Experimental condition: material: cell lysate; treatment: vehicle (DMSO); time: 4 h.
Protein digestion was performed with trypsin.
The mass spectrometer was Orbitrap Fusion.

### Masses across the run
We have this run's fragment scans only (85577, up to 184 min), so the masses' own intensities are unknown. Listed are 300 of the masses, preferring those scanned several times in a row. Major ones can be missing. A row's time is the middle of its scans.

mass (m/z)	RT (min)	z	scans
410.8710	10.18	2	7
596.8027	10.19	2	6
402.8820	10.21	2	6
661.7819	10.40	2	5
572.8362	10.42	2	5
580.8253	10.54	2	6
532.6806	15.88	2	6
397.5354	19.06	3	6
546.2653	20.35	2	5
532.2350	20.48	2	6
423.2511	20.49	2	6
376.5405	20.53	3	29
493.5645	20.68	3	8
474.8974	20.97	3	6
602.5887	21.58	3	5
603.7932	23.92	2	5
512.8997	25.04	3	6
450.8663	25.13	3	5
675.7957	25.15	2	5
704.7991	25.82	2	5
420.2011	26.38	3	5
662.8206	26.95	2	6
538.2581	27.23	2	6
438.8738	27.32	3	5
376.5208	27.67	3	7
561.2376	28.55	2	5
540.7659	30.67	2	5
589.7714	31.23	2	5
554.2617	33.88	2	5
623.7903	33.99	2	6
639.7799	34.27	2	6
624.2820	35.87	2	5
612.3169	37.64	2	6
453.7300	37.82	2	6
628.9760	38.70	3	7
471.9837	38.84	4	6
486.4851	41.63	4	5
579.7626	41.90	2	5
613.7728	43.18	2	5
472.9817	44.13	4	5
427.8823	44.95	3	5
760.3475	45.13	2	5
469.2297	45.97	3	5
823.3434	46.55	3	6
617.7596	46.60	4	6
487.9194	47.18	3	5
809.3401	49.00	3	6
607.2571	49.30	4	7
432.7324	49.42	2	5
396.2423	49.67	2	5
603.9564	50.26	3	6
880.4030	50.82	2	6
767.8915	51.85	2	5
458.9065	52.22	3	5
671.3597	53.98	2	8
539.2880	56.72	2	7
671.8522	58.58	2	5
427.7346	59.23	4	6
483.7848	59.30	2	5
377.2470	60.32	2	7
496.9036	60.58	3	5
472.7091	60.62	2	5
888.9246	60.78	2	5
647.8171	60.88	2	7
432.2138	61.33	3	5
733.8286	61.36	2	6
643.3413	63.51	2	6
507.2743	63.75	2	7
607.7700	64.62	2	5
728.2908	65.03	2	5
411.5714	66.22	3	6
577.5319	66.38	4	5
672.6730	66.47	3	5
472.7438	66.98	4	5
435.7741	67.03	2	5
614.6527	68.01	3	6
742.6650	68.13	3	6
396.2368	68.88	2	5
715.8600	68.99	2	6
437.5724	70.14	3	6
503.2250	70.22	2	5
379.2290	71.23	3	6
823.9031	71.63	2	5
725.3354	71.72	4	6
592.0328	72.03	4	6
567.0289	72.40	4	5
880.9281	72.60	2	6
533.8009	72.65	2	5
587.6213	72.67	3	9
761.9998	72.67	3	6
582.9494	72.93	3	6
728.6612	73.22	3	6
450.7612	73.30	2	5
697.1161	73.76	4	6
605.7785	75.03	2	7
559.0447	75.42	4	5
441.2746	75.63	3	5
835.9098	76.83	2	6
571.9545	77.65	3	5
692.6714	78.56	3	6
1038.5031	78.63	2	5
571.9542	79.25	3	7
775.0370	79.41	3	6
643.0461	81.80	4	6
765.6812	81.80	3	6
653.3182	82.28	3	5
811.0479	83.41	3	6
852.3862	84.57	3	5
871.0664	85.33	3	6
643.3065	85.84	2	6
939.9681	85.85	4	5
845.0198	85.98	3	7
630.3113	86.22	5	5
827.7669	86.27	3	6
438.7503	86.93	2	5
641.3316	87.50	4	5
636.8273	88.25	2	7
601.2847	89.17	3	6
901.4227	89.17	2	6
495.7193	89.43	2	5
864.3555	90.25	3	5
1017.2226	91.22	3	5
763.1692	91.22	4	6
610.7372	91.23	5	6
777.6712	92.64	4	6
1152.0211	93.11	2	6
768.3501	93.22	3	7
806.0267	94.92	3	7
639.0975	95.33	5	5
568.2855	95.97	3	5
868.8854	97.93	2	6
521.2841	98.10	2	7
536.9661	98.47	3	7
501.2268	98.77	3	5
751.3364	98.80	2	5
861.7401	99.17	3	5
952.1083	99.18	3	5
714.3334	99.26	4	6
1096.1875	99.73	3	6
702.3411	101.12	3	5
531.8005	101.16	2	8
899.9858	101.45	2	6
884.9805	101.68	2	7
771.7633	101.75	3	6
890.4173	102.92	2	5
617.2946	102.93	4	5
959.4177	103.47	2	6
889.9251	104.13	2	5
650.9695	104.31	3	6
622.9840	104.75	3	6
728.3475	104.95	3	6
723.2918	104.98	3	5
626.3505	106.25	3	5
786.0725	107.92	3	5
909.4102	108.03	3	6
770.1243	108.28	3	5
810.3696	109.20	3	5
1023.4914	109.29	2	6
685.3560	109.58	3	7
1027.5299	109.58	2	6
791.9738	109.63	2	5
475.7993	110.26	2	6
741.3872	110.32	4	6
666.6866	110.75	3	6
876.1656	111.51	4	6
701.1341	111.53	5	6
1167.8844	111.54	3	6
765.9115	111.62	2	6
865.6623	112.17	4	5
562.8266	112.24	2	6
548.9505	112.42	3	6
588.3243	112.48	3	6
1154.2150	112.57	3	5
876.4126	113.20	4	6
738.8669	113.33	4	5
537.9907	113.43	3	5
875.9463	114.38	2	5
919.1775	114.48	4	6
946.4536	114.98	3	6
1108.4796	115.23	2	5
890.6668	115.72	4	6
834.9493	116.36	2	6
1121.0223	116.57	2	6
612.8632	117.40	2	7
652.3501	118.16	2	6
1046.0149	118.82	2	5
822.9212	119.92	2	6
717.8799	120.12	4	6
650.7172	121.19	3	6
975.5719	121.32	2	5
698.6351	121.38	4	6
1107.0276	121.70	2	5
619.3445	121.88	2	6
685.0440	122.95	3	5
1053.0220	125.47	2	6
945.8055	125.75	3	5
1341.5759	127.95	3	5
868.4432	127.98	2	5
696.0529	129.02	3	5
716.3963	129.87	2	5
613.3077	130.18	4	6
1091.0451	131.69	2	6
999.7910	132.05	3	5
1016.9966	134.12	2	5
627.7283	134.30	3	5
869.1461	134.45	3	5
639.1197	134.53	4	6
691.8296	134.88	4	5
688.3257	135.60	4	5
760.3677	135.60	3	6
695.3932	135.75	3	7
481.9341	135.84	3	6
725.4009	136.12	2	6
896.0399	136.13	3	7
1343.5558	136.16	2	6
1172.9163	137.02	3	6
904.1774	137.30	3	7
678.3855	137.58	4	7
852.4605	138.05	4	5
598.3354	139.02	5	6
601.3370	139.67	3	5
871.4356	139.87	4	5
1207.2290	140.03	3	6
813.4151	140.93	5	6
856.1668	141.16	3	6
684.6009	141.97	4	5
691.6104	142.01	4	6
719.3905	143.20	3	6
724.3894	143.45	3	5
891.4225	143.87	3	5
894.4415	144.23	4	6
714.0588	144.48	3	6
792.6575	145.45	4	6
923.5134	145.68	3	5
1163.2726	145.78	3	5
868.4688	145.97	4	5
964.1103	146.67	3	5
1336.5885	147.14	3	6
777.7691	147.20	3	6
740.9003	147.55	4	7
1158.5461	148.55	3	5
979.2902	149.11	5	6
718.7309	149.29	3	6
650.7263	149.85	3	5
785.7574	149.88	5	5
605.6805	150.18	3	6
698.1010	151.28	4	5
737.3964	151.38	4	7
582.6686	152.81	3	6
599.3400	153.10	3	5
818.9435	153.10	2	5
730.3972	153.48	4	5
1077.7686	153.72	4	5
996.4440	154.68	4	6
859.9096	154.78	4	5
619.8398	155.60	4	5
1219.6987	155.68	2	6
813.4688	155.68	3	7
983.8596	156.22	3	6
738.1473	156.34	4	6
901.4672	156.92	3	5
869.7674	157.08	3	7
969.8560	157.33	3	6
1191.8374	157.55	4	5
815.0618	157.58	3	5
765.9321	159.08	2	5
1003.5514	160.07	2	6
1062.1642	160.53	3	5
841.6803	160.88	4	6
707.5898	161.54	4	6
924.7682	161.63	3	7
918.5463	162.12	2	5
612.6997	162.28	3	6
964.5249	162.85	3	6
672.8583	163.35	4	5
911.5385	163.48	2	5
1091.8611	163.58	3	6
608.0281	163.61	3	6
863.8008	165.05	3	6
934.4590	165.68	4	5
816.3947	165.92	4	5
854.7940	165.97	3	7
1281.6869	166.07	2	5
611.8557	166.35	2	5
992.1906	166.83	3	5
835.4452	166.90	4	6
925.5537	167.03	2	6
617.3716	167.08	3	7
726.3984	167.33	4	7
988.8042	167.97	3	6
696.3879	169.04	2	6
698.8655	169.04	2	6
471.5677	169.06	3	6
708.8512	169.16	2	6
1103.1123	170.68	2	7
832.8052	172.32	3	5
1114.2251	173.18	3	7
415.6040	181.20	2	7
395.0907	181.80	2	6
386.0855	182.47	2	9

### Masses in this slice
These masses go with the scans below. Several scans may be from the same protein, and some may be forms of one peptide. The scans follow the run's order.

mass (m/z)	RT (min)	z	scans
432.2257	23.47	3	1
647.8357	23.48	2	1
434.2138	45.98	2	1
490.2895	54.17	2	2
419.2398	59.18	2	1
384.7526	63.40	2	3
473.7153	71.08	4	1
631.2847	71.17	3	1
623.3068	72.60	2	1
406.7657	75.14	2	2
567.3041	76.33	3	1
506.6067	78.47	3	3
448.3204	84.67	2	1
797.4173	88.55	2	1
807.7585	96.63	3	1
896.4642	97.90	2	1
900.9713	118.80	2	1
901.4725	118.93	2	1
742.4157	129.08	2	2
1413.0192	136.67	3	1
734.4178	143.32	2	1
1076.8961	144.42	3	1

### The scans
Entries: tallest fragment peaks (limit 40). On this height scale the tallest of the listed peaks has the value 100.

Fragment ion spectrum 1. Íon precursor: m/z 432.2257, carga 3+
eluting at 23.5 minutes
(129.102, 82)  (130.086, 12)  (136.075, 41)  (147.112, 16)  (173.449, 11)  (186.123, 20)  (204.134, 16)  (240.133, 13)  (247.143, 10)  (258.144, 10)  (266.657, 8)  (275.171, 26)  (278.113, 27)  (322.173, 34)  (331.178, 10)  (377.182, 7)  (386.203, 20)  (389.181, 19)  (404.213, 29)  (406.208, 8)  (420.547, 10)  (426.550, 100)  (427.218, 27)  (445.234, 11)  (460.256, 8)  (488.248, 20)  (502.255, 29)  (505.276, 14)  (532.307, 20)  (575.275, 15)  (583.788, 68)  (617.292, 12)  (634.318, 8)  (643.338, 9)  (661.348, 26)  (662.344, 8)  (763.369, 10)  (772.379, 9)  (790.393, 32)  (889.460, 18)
Labelled peaks: 129.102 y1-H2O; 130.086 y1-NH3; 136.075 Y immonium; 147.112 y1; 186.123 y2-H2O; 204.134 y2; 258.144 y3-NH3; 266.657 y5²⁺; 275.171 y3; 278.113 internal YN; 322.173 y6-H2O²⁺; 331.178 y6²⁺; 377.182 internal YNV; 386.203 y4-H2O; 389.181 b3-NH3; 404.213 y4; 406.208 b3; 426.550 precursor-NH3³⁺; 445.234 y8²⁺; 488.248 b4-NH3; 502.255 y9²⁺; 505.276 b4; 532.307 y5; 575.275 y10-NH3²⁺; 583.788 y10²⁺; 617.292 b5-NH3; 634.318 b5; 643.338 y6-H2O; 661.348 y6; 772.379 y7-H2O; 790.393 y7; 889.460 y8
Top candidate: KYNVEEKEAGK, 99%
Protein: PTS fructose transporter subunit EIIC (WMQ36_17035, A0ABV1D8G1, Enterocloster hominis)

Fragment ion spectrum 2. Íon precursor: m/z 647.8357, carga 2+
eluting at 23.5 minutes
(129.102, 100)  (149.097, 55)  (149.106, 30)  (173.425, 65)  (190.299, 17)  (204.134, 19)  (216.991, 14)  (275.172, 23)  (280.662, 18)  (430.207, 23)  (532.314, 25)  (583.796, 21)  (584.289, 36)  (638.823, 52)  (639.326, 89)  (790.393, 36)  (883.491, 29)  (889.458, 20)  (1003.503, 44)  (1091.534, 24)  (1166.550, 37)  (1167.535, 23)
Same neutral mass as scan 1, at another charge and at about the same time. Recurring here: that scan's y2, y3, y5, y7, y8 and y10²⁺.
Labelled peaks: 129.102 y1-H2O; 204.134 y2; 275.172 y3; 532.314 y5; 583.796 y10²⁺; 638.823 precursor-H2O²⁺; 639.326 precursor-NH3²⁺; 790.393 y7; 889.458 y8; 1003.503 y9; 1091.534 b9; 1166.550 y10
Top candidate: KYNVEEKEAGK, 99%
Protein: PTS fructose transporter subunit EIIC (WMQ36_17035, A0ABV1D8G1, Enterocloster hominis)

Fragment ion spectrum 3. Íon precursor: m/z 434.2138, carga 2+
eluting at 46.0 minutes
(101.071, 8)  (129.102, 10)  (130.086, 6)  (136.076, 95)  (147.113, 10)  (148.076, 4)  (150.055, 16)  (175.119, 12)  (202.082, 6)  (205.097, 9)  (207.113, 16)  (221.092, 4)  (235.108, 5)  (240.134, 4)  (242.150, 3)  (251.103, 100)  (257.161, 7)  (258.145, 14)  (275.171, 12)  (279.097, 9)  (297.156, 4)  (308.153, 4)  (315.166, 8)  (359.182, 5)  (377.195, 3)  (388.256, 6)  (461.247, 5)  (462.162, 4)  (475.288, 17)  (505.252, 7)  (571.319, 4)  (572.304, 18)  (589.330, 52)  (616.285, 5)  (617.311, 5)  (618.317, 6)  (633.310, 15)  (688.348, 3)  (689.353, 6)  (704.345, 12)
Labelled peaks: 101.071 Q immonium; 129.102 y1-H2O; 130.086 y1-NH3; 136.076 Y immonium; 147.113 y1; 202.082 internal SGG; 251.103 a2; 257.161 y2-H2O; 258.145 y2-NH3; 275.171 y2; 279.097 b2; 315.166 y3-NH3; 571.319 y6-H2O; 572.304 y6-NH3; 589.330 y6
Top candidate: DYISGGQK, 40%; or something unlisted, 60%
Protein: Type II secretion system protein (WMQ36_04220, A0ABV1D516, Enterocloster hominis), if the peptide is right

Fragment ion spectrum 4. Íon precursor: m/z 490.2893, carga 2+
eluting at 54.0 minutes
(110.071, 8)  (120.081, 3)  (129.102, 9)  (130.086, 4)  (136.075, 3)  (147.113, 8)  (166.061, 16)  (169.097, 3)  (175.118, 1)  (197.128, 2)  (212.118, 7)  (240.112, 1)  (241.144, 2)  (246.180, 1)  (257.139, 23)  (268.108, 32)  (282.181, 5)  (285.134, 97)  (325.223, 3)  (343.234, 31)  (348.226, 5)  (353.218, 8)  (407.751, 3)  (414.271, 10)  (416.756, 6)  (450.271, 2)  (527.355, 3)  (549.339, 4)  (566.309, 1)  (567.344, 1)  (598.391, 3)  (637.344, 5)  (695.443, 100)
Labelled peaks: 110.071 H immonium; 120.081 F immonium; 129.102 y1-H2O; 130.086 y1-NH3; 147.113 y1; 169.097 internal PA; 197.128 internal PV; 246.180 y2; 257.139 a2; 282.181 internal PAI; 285.134 b2; 325.223 y3-H2O; 343.234 y3; 348.226 y7²⁺; 353.218 internal PAIA; 414.271 y4; 416.756 y8²⁺; 450.271 internal PAIAP; 527.355 y5; 549.339 internal PAIAPV; 566.309 b5; 598.391 y6; 637.344 b6; 695.443 y7
Top candidate: FHPAIAPVK, 50%; or FHPALAPVK, 50%
The sequence fits with Ile and with Leu.
Protein: Glycine--tRNA ligase (glyQS, A0ABV2G217, Enterocloster citroniae)

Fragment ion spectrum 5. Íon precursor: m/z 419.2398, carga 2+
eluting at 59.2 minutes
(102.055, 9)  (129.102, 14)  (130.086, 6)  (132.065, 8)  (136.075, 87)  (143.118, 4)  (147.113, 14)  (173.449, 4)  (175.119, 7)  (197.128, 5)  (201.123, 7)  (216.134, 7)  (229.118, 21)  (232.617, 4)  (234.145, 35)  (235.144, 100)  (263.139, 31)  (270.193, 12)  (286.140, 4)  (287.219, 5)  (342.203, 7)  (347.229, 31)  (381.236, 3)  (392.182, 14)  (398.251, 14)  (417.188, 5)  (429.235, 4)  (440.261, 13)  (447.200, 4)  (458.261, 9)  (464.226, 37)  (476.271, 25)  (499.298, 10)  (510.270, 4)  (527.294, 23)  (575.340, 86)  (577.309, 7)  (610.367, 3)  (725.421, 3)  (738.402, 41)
Labelled peaks: 102.055 E immonium; 129.102 y1-H2O; 130.086 y1-NH3; 136.075 Y immonium; 147.113 y1; 201.123 internal LS; 216.134 y2-H2O; 229.118 internal VE; 234.145 y2; 235.144 a2; 263.139 b2; 342.203 internal VEL; 347.229 y3; 392.182 internal YVE; 429.235 internal VELS; 458.261 y4-H2O; 476.271 y4; 575.340 y5; 738.402 y6
Top candidate: VYVELSK, 99%
Protein: Glycine--tRNA ligase (glyQS, A0ABV2G217, Enterocloster citroniae)

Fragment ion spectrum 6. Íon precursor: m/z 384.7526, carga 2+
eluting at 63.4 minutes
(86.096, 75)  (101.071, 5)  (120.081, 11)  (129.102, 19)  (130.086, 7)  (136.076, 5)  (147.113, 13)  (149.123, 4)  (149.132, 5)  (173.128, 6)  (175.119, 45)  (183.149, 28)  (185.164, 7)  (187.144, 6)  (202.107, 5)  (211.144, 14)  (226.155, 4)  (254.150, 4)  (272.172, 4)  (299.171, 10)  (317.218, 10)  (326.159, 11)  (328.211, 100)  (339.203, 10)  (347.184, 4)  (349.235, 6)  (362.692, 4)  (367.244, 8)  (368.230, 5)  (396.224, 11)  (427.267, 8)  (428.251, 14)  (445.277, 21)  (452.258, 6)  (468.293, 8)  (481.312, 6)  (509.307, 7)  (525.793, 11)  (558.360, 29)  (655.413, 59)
Labelled peaks: 86.096 L/I immonium; 101.071 Q immonium; 129.102 y1-H2O; 130.086 y1-NH3; 147.113 y1; 183.149 a2; 211.144 b2; 299.171 internal IQG; 317.218 y3; 328.211 y6²⁺; 339.203 internal PIQ; 396.224 internal PIQG; 427.267 y4-H2O; 428.251 y4-NH3; 445.277 y4; 481.312 a5; 509.307 b5; 558.360 y5; 655.413 y6
Top candidate: IPIQGLK, 95%
Protein: Glycine--tRNA ligase (glyQS, A0ABV2G217, Enterocloster citroniae)

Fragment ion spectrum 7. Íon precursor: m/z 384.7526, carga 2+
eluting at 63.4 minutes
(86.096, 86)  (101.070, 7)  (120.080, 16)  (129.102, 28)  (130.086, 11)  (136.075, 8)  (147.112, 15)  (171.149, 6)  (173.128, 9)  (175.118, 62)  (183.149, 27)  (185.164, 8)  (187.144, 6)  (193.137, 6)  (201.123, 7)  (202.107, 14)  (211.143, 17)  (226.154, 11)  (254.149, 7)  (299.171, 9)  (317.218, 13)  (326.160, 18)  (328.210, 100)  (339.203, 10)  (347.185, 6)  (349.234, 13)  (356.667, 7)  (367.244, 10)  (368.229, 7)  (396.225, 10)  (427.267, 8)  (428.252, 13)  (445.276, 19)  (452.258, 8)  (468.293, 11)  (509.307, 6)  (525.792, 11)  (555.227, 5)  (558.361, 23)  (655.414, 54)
Same precursor as scan 6 and at about the same time. Shared peaks include that scan's b2, b5, y1, y3, y4, y5, y6 and y6²⁺.
Labelled peaks: 86.096 L/I immonium; 101.070 Q immonium; 129.102 y1-H2O; 130.086 y1-NH3; 147.112 y1; 183.149 a2; 211.143 b2; 299.171 internal IQG; 317.218 y3; 328.210 y6²⁺; 339.203 internal PIQ; 396.225 internal PIQG; 427.267 y4-H2O; 428.252 y4-NH3; 445.276 y4; 509.307 b5; 558.361 y5; 655.414 y6
Top candidate: IPIQGLK, 95%
Protein: Glycine--tRNA ligase (glyQS, A0ABV2G217, Enterocloster citroniae)

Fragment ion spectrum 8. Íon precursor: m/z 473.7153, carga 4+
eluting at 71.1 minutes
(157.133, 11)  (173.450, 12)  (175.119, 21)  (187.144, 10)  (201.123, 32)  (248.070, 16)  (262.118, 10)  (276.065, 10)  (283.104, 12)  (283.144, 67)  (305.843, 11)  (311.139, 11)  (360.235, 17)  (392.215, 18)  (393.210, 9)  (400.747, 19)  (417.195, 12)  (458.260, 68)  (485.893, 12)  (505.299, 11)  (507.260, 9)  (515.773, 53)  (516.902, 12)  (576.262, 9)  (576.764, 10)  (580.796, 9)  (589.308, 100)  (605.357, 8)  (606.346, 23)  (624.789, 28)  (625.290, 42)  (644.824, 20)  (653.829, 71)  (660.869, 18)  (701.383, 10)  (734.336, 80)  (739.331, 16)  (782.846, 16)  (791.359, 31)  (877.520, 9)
Labelled peaks: 175.119 y1; 248.070 internal NC[+58.0055]-CO; 262.118 internal FN; 276.065 internal NC[+58.0055]; 283.144 a2; 305.843 y8³⁺; 311.139 b2; 360.235 y3; 393.210 y10³⁺; 400.747 y7²⁺; 458.260 y8²⁺; 507.260 y9-NH3²⁺; 515.773 y9²⁺; 580.796 y10-NH3²⁺; 589.308 y10²⁺; 644.824 y11-H2O²⁺; 653.829 y11²⁺; 734.336 y12²⁺; 782.846 y13-NH3²⁺; 791.359 y13²⁺
Top candidate: YFNC[+58.0055]EFDDRGNIGKR, 90%
Protein: Glycine--tRNA ligase (glyQS, A0ABV2G217, Enterocloster citroniae)

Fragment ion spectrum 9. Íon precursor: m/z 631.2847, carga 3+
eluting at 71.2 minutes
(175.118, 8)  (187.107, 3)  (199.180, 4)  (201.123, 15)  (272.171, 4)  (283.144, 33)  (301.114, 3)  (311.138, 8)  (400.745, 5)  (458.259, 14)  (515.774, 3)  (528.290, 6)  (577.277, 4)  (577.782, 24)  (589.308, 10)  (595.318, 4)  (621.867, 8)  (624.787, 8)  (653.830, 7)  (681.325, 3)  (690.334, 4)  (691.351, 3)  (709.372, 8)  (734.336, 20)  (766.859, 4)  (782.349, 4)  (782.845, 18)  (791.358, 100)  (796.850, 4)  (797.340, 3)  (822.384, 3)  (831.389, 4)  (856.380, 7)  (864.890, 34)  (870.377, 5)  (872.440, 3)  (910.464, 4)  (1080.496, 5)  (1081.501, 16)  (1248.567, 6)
Same neutral mass as scan 8, in a different charge state and at about the same time. Recurring here: scan 8's y1, y7²⁺, y8²⁺, y9²⁺, y10²⁺, y11²⁺, y12²⁺ and y13²⁺.
Labelled peaks: 175.118 y1; 283.144 a2; 311.138 b2; 400.745 y7²⁺; 458.259 y8²⁺; 515.774 y9²⁺; 589.308 y10²⁺; 653.830 y11²⁺; 734.336 y12²⁺; 782.349 y13-H2O²⁺; 782.845 y13-NH3²⁺; 791.358 y13²⁺; 856.380 y14-NH3²⁺; 864.890 y14²⁺
Top candidate: YFNC[+58.0055]EFDDRGNIGKR, 90%
Protein: Glycine--tRNA ligase (glyQS, A0ABV2G217, Enterocloster citroniae)

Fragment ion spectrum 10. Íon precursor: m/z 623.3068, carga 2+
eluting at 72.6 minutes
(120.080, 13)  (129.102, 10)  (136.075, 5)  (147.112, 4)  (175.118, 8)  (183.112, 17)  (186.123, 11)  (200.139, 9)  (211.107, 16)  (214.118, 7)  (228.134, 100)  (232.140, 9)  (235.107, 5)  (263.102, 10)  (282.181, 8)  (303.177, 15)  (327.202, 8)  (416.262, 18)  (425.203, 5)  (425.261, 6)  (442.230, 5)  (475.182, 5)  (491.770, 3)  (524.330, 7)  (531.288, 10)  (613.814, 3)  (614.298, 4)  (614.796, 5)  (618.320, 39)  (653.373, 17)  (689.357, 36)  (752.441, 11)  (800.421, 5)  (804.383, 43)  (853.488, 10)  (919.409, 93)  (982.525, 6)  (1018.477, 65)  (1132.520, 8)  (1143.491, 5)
Labelled peaks: 175.118 y1; 186.123 internal NV-CO; 200.139 a2; 211.107 b2-NH3; 214.118 internal NV; 228.134 b2; 232.140 y2; 303.177 y3; 327.202 b3; 416.262 y4; 425.203 b4-NH3; 442.230 b4; 531.288 y5; 614.298 precursor-H2O²⁺; 614.796 precursor-NH3²⁺; 618.320 y6; 689.357 y7; 804.383 y8; 919.409 y9; 1018.477 y10; 1132.520 y11
Top candidate: LNVDDASDIAGR, 99%
Protein: Thioredoxin (trxA, C0DBL1, [Clostridium] asparagiforme)
Another precursor seems to contribute: FDETVEVHIR/2 at m/z 622.82, with 263.102 b2; 425.261 y3; 524.330 y4; 653.373 y5; 752.441 y6; 853.488 y7; 982.525 y8

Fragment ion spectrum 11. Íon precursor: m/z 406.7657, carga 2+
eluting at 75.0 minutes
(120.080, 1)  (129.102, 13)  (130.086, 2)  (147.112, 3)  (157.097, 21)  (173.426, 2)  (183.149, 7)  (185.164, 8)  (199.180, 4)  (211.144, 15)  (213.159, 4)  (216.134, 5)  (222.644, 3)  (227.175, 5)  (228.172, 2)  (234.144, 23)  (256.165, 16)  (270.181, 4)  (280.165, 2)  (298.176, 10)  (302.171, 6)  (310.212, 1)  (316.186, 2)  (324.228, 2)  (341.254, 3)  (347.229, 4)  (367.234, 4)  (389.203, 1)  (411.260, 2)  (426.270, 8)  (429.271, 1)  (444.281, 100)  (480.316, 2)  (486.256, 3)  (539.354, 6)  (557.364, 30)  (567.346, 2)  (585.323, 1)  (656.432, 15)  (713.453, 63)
Labelled peaks: 129.102 a2; 130.086 y1-NH3; 147.112 y1; 157.097 b2; 183.149 internal LP-CO; 185.164 internal VL-CO; 211.144 internal LP; 213.159 internal VL; 216.134 y2-H2O; 222.644 y4²⁺; 228.172 a3; 234.144 y2; 256.165 b3; 270.181 y5-H2O²⁺; 280.165 internal PLS-H2O; 298.176 internal PLS; 310.212 internal VLP; 324.228 internal LPL; 347.229 y3; 367.234 internal GVLP; 411.260 internal LPLS; 426.270 y4-H2O; 444.281 y4; 539.354 y5-H2O; 557.364 y5; 656.432 y6; 713.453 y7
Top candidate: VGVLPLSK, 99%
Protein: Glycine--tRNA ligase (glyQS, A0ABV2G217, Enterocloster citroniae)

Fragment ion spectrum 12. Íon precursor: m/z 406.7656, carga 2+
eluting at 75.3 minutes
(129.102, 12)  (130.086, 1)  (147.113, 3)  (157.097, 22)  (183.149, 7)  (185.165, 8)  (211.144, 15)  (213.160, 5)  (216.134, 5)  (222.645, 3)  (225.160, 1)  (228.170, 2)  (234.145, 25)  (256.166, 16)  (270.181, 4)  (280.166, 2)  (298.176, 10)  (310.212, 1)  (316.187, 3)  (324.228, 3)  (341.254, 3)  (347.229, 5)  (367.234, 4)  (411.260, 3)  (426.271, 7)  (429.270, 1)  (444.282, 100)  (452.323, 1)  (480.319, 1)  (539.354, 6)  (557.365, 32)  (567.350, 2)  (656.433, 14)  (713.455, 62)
The same precursor as scan 11 and at about the same time. The peaks in common include scan 11's y1, y2, y3, y4, y4²⁺, y5, y6 and y7.
Labelled peaks: 129.102 a2; 130.086 y1-NH3; 147.113 y1; 157.097 b2; 183.149 internal LP-CO; 185.165 internal VL-CO; 211.144 internal LP; 213.160 internal VL; 216.134 y2-H2O; 222.645 y4²⁺; 228.170 a3; 234.145 y2; 256.166 b3; 270.181 y5-H2O²⁺; 280.166 internal PLS-H2O; 298.176 internal PLS; 310.212 internal VLP; 324.228 internal LPL; 347.229 y3; 367.234 internal GVLP; 411.260 internal LPLS; 426.271 y4-H2O; 444.282 y4; 539.354 y5-H2O; 557.365 y5; 656.433 y6; 713.455 y7
Top candidate: VGVLPLSK, 99%
Protein: Glycine--tRNA ligase (glyQS, A0ABV2G217, Enterocloster citroniae)

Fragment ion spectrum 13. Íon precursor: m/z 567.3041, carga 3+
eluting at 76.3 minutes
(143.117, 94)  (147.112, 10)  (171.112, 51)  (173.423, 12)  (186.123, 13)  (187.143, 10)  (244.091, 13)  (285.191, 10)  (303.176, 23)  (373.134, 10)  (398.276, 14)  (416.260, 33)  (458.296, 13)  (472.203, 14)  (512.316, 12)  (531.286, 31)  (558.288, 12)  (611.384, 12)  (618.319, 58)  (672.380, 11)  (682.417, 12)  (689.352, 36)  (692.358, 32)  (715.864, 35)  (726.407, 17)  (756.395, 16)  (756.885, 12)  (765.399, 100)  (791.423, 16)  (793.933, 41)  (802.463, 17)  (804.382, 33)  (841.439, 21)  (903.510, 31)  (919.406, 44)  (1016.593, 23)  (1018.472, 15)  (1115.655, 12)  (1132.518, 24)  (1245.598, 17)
Compared with scan 10, this peptide measures about 454.29 Da heavier. The peaks in common include that scan's y4, y5, y6, y7, y8, y9, y10 and y11. Moved by the same mass: that scan's b2 to 682.417 (b7 here).
Labelled peaks: 143.117 a2; 171.112 b2; 186.123 internal GK; 285.191 internal VGK; 303.176 y3; 398.276 internal VGKL; 416.260 y4; 531.286 y5; 618.319 y6; 682.417 b7; 689.352 y7; 715.864 y14²⁺; 756.395 y15-H2O²⁺; 756.885 y15-NH3²⁺; 765.399 y15²⁺; 804.382 y8; 919.406 y9; 1018.472 y10; 1132.518 y11; 1245.598 y12
Top candidate: AVVGKLNVDDASDIAGR, 99%
Protein: Thioredoxin (trxA, C0DBL1, [Clostridium] asparagiforme)

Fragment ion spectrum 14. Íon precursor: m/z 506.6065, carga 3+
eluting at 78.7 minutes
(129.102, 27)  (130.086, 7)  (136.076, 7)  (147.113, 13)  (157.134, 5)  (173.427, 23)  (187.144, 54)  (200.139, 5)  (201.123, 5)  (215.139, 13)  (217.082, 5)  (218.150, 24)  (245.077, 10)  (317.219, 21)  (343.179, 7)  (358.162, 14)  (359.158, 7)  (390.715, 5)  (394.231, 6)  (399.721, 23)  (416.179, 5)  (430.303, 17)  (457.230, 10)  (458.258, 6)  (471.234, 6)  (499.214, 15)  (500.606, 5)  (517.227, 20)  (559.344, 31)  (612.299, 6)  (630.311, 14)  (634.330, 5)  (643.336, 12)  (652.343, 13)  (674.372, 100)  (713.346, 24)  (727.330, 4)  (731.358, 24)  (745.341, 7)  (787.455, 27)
Labelled peaks: -
Top candidate: not identified

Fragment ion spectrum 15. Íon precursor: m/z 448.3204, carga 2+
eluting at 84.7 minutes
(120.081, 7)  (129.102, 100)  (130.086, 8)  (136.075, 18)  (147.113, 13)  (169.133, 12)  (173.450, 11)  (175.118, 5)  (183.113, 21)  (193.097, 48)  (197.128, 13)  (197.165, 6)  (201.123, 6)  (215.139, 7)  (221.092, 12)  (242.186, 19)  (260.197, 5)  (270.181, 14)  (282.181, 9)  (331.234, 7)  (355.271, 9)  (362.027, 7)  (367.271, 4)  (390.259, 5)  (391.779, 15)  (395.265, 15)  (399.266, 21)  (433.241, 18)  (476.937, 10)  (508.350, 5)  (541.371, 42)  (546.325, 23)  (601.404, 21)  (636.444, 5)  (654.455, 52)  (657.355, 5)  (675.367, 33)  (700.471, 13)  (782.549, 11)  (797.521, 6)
Labelled peaks: 129.102 y1-H2O; 130.086 y1-NH3; 147.113 y1; 242.186 b2; 260.197 y2; 282.181 internal PIA; 331.234 y3; 355.271 b3; 391.779 y7²⁺; 395.265 internal LPIA; 541.371 y5; 636.444 b6; 654.455 y6; 782.549 y7
Top candidate: IKLPIALK, 95%
Protein: PTS fructose transporter subunit EIIC (WMQ36_17035, A0ABV1D8G1, Enterocloster hominis)

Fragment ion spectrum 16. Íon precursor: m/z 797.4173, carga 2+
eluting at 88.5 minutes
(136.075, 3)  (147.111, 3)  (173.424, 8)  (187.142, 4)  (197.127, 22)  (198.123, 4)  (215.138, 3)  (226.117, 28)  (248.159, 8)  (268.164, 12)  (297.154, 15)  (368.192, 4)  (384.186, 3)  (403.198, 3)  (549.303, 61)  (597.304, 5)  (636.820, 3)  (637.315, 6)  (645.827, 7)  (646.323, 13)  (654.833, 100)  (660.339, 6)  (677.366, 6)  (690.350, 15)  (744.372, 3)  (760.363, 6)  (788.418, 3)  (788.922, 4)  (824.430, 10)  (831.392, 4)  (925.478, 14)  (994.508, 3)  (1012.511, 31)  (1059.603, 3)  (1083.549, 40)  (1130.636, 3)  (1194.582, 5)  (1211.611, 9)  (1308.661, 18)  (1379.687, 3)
Labelled peaks: 147.111 y1; 187.142 a2; 197.127 b2-H2O; 198.123 internal PQ-CO; 215.138 b2; 226.117 internal PQ; 248.159 y2; 268.164 b3-H2O; 297.154 internal APQ; 368.192 internal APQA; 384.186 internal PQAS; 403.198 internal PGFT; 549.303 y5; 597.304 y11-H2O²⁺; 645.827 y12-H2O²⁺; 646.323 y12-NH3²⁺; 654.833 y12²⁺; 660.339 y6-NH3; 677.366 y6; 690.350 y13²⁺; 788.418 precursor-H2O²⁺; 788.922 precursor-H2O²⁺ 13C; 824.430 y7; 925.478 y8; 994.508 y9-H2O; 1012.511 y9; 1083.549 y10; 1194.582 y11-NH3; 1211.611 y11; 1308.661 y12; 1379.687 y13
Top candidate: LTAPQASTFQPGFTK, 99%
Protein: MmgE/PrpD family protein (CLOSTASPAR_01198, C0CW45, [Clostridium] asparagiforme)

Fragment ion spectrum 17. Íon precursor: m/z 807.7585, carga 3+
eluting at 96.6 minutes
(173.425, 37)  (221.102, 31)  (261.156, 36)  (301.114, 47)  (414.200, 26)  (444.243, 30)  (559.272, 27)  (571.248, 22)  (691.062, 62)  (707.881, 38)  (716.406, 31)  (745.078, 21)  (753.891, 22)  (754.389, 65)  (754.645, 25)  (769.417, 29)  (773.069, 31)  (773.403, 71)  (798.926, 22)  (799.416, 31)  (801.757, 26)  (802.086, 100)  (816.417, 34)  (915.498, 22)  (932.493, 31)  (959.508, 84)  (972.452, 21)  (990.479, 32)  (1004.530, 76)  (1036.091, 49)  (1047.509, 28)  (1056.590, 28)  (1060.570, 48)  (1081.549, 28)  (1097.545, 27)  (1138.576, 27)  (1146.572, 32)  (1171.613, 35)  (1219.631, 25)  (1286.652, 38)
Labelled peaks: 261.156 y2; 301.114 b3; 414.200 b4; 444.243 internal ISDK; 707.881 y14-NH3²⁺; 716.406 y14²⁺; 769.417 y22³⁺; 801.757 precursor-H2O³⁺; 802.086 precursor-NH3³⁺; 959.508 y9; 990.479 b9; 1004.530 y19²⁺; 1047.509 b10; 1146.572 b11
Top candidate: N[+0.9840]GQISDKFVGVTSKNELSAALNK, 90%
Protein: Thioredoxin (trxA, C0DBL1, [Clostridium] asparagiforme)

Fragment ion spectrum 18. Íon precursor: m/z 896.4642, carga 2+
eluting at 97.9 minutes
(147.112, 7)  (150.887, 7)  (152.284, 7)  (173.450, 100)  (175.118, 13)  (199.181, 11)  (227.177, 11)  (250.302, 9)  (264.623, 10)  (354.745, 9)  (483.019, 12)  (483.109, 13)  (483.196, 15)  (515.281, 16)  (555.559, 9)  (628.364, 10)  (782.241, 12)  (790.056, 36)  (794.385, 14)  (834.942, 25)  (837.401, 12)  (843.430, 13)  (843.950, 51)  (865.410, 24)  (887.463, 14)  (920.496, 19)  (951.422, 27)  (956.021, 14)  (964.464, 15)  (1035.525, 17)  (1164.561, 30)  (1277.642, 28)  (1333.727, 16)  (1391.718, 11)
Labelled peaks: 175.118 y1; 515.281 b5; 628.364 b6; 794.385 y8; 843.950 y17-H2O²⁺; 865.410 y9; 887.463 precursor-H2O²⁺; 1035.525 y11; 1164.561 y12; 1277.642 y13
Top candidate: SGKEIIEAVAAGYEAGAR, 90%
Protein: MmgE/PrpD family protein (CLOSTASPAR_01198, C0CW45, [Clostridium] asparagiforme)

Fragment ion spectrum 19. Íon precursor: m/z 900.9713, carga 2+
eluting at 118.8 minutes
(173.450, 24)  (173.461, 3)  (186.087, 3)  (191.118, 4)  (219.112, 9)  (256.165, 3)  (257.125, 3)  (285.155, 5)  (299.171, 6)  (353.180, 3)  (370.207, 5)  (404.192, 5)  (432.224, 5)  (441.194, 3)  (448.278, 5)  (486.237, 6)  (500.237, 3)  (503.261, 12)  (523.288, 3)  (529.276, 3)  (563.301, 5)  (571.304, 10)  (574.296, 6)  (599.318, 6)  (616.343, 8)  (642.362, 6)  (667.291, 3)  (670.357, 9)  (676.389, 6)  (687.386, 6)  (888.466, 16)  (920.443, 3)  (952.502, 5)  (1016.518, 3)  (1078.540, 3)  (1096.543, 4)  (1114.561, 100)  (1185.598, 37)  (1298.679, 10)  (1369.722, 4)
Labelled peaks: 186.087 internal NA; 191.118 a2; 219.112 b2; 256.165 internal ALA; 285.155 internal VNA; 299.171 internal NAL; 370.207 internal NALA; 432.224 b4; 441.194 internal PDLD; 448.278 y4; 486.237 b5-NH3; 503.261 b5; 563.301 y5; 599.318 b6-NH3; 616.343 b6; 667.291 internal PEPDLD; 670.357 b7-NH3; 676.389 y6; 687.386 b7; 888.466 y8; 1096.543 y10-H2O; 1114.561 y10; 1185.598 y11; 1298.679 y12; 1369.722 y13
Top candidate: AFVNALAPEPDLDSLTK, 99%
Protein: MmgE/PrpD family protein (CLOSTASPAR_01198, C0CW45, [Clostridium] asparagiforme)

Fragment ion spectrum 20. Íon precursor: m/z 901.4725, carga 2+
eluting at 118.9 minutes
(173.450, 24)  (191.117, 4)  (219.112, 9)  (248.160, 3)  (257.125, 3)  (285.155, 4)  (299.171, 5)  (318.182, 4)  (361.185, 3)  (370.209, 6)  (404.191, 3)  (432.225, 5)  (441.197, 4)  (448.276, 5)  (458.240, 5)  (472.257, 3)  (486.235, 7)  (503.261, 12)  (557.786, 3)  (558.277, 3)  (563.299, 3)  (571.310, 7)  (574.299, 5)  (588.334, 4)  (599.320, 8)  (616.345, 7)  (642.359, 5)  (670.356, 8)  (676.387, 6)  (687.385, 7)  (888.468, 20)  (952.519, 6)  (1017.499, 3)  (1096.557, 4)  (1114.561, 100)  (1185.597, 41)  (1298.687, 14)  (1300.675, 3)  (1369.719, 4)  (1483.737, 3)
Labelled peaks: 191.117 a2; 219.112 b2; 248.160 y2; 285.155 internal VNA; 299.171 internal NAL; 318.182 b3; 361.185 internal FVN; 370.209 internal NALA; 432.225 b4; 441.197 internal PDLD; 448.276 y4; 486.235 b5-NH3; 503.261 b5; 557.786 y10²⁺; 563.299 y5; 599.320 b6-NH3; 616.345 b6; 670.356 b7-NH3; 676.387 y6; 687.385 b7; 888.468 y8; 1017.499 y9; 1096.557 y10-H2O; 1114.561 y10; 1185.597 y11; 1298.687 y12; 1369.719 y13
Top candidate: AFVNALAPEPDLDSLTK at M+1, 99%
Protein: MmgE/PrpD family protein (CLOSTASPAR_01198, C0CW45, [Clostridium] asparagiforme)

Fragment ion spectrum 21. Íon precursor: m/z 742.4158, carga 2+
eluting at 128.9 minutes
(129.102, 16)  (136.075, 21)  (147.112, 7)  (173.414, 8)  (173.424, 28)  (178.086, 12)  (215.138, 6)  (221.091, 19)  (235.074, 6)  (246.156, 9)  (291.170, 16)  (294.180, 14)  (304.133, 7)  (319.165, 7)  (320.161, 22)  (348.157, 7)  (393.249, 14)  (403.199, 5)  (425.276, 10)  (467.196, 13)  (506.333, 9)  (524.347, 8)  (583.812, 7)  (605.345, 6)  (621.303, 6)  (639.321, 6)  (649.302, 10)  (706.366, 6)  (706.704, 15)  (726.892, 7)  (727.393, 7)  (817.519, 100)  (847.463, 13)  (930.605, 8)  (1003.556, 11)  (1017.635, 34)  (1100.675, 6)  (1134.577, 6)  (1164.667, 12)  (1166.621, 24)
Labelled peaks: 129.102 y1-H2O; 136.075 Y immonium; 147.112 y1; 215.138 internal TL; 221.091 b2; 235.074 internal M[+15.9949]S; 294.180 y2; 304.133 internal GVM[+15.9949]; 320.161 b3; 348.157 internal M[+15.9949]SI; 393.249 y3; 403.199 b4-CH4SO; 425.276 internal IPTL; 467.196 b4; 506.333 y4; 524.347 internal PTLIV; 649.302 b6-H2O; 817.519 y7; 930.605 y8; 1017.635 y9; 1100.675 y10-CH4SO; 1164.667 y10
Top candidate: YGVM[+15.9949]SIPTLIVFK, 99%
Protein: Thioredoxin (trxA, C0DBL1, [Clostridium] asparagiforme)

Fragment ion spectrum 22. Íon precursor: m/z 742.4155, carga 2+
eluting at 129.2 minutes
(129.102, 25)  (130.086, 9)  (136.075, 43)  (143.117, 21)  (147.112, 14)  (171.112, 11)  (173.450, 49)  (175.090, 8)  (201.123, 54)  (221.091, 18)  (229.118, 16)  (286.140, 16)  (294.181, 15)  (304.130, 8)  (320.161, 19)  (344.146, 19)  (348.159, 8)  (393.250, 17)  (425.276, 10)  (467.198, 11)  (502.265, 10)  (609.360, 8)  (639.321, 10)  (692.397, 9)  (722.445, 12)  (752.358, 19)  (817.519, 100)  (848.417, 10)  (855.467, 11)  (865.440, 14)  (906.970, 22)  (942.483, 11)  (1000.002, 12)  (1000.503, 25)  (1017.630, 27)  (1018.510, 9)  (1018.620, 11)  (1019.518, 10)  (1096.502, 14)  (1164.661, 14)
Same precursor as scan 21 and at about the same time. Shared peaks include that scan's b3, b4, y1, y2, y3, y7, y9 and y10.
Labelled peaks: 129.102 y1-H2O; 130.086 y1-NH3; 136.075 Y immonium; 147.112 y1; 221.091 b2; 294.181 y2; 320.161 b3; 348.159 internal M[+15.9949]SI; 393.250 y3; 425.276 internal IPTL; 467.198 b4; 817.519 y7; 1017.630 y9; 1164.661 y10
Top candidate: YGVM[+15.9949]SIPTLIVFK, 99%
Protein: Thioredoxin (trxA, C0DBL1, [Clostridium] asparagiforme)

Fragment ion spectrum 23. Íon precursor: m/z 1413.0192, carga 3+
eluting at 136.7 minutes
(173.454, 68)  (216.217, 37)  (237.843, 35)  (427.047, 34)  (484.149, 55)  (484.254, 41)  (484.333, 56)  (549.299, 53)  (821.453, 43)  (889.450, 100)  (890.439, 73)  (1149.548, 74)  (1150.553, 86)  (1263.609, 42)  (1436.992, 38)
Labelled peaks: 549.299 y5; 821.453 b8; 889.450 y8; 1149.548 y10; 1150.553 y10 13C; 1263.609 y11
Top candidate: ILSAHALDPEDIVSITDDTYSTAVQTTNNPYPENPYAAK at M+2, 60%; or something unlisted, 40%
Protein: MmgE/PrpD family protein (CLOSTASPAR_01198, C0CW45, [Clostridium] asparagiforme), if the peptide is right

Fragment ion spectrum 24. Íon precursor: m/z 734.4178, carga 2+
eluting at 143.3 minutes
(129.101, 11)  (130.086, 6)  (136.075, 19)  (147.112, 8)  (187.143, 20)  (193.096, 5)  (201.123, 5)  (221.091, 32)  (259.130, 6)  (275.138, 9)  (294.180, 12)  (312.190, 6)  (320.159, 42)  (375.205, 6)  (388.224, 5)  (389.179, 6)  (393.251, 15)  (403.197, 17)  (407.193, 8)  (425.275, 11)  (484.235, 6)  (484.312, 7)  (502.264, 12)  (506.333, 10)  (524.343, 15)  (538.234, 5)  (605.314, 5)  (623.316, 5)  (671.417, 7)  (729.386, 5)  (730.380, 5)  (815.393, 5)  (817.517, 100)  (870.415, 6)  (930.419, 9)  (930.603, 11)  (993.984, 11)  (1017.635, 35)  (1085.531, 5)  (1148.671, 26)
Against scan 22, this peptide measures about 16.00 Da lighter. Recurring here: scan 22's b2, b3, y1, y2, y3, y7 and y9. Moved by the same mass: that scan's y10 to 1148.671.
Labelled peaks: 129.101 y1-H2O; 130.086 y1-NH3; 136.075 Y immonium; 147.112 y1; 193.096 a2; 201.123 internal SI; 221.091 b2; 294.180 y2; 312.190 internal IPT; 320.159 b3; 393.251 y3; 425.275 internal IPTL; 506.333 y4; 524.343 internal PTLIV; 538.234 b5; 817.517 y7; 930.603 y8; 1017.635 y9; 1148.671 y10
Top candidate: YGVMSIPTLIVFK, 99%
Protein: Thioredoxin (trxA, C0DBL1, [Clostridium] asparagiforme)

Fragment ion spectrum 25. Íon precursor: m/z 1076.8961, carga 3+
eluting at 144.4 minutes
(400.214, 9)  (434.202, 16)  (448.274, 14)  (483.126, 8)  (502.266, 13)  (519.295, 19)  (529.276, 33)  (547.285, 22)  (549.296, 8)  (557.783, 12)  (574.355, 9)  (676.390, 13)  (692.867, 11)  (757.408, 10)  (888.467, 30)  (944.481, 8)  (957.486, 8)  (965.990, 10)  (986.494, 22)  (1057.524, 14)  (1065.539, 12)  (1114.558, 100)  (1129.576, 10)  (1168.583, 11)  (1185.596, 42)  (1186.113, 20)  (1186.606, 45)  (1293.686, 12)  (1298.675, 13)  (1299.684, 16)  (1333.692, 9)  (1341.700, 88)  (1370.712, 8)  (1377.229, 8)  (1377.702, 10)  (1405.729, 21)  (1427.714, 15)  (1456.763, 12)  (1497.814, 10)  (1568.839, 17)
Against scan 19, this peptide measures about 1427.74 Da heavier. The peaks in common include scan 19's y4, y6, y8, y10, y11 and y12.
Labelled peaks: 448.274 y4; 519.295 a6; 529.276 b6-H2O; 547.285 b6; 557.783 y10²⁺; 676.390 y6; 888.467 y8; 957.486 b19-NH3²⁺; 965.990 b19²⁺; 1114.558 y10; 1129.576 y21²⁺; 1168.583 y11-NH3; 1185.596 y11; 1186.113 y22²⁺; 1186.606 y22²⁺ 13C; 1298.675 y12; 1299.684 y12 13C; 1333.692 b26²⁺; 1341.700 y25²⁺; 1377.229 y26²⁺; 1405.729 y27²⁺
Top candidate: LGFTGAPTILEGDRAFVNALAPEPDLDSLTK, 90%
Protein: MmgE/PrpD family protein (CLOSTASPAR_01198, C0CW45, [Clostridium] asparagiforme)

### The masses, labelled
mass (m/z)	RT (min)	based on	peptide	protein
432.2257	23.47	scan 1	KYNVEEKEAGK	PTS fructose transporter subunit EIIC (A0ABV1D8G1)
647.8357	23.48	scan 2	KYNVEEKEAGK	PTS fructose transporter subunit EIIC (A0ABV1D8G1)
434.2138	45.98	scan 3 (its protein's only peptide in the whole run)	DYISGGQK (only a guess)	Type II secretion system protein (A0ABV1D516), if the peptide is right (rests on one peptide)
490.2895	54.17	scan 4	FHPAIAPVK (I or L uncertain)	glyQS
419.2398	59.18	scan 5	VYVELSK	glyQS
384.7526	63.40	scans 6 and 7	IPIQGLK	glyQS
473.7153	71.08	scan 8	YFNC[+58.0055]EFDDRGNIGKR	glyQS
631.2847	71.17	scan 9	YFNC[+58.0055]EFDDRGNIGKR	glyQS
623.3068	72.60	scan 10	LNVDDASDIAGR	trxA
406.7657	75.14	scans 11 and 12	VGVLPLSK	glyQS
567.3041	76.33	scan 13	AVVGKLNVDDASDIAGR	trxA
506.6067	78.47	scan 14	unknown	-
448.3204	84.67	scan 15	IKLPIALK	PTS fructose transporter subunit EIIC (A0ABV1D8G1)
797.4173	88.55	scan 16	LTAPQASTFQPGFTK	MmgE/PrpD family protein (C0CW45)
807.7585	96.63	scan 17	N[+0.9840]GQISDKFVGVTSKNELSAALNK	trxA
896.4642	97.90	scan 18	SGKEIIEAVAAGYEAGAR	MmgE/PrpD family protein (C0CW45)
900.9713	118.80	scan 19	AFVNALAPEPDLDSLTK	MmgE/PrpD family protein (C0CW45)
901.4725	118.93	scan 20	AFVNALAPEPDLDSLTK at M+1	MmgE/PrpD family protein (C0CW45)
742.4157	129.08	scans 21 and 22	YGVM[+15.9949]SIPTLIVFK	trxA
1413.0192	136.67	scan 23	ILSAHALDPEDIVSITDDTYSTAVQTTNNPYPENPYAAK at M+2 (uncertain)	MmgE/PrpD family protein (C0CW45), if the peptide is right
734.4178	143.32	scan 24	YGVMSIPTLIVFK	trxA
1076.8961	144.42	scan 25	LGFTGAPTILEGDRAFVNALAPEPDLDSLTK	MmgE/PrpD family protein (C0CW45)

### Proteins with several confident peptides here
- Scans 1, 2 and 15: 2 peptides of PTS fructose transporter subunit EIIC (WMQ36_17035, A0ABV1D8G1, Enterocloster hominis). These scans cover residues 118-125 and 234-244 of its 353 residues.
- Scans 4, 5, 6, 7, 8, 9, 11 and 12: 5 peptides of Glycine--tRNA ligase (glyQS, A0ABV2G217, Enterocloster citroniae). These scans cover residues 363-379, 388-409 and 447-453 of its 462 residues.
- Scans 10, 13, 17, 21, 22 and 24: 4 peptides of Thioredoxin (trxA, C0DBL1, [Clostridium] asparagiforme). These scans cover residues 58-110 of its 112 residues.
- Scans 16, 18, 19, 20 and 25: 4 peptides of MmgE/PrpD family protein (CLOSTASPAR_01198, C0CW45, [Clostridium] asparagiforme). These scans cover residues 62-76, 124-141 and 225-255 of its 454 residues. Scan 23 may belong here too.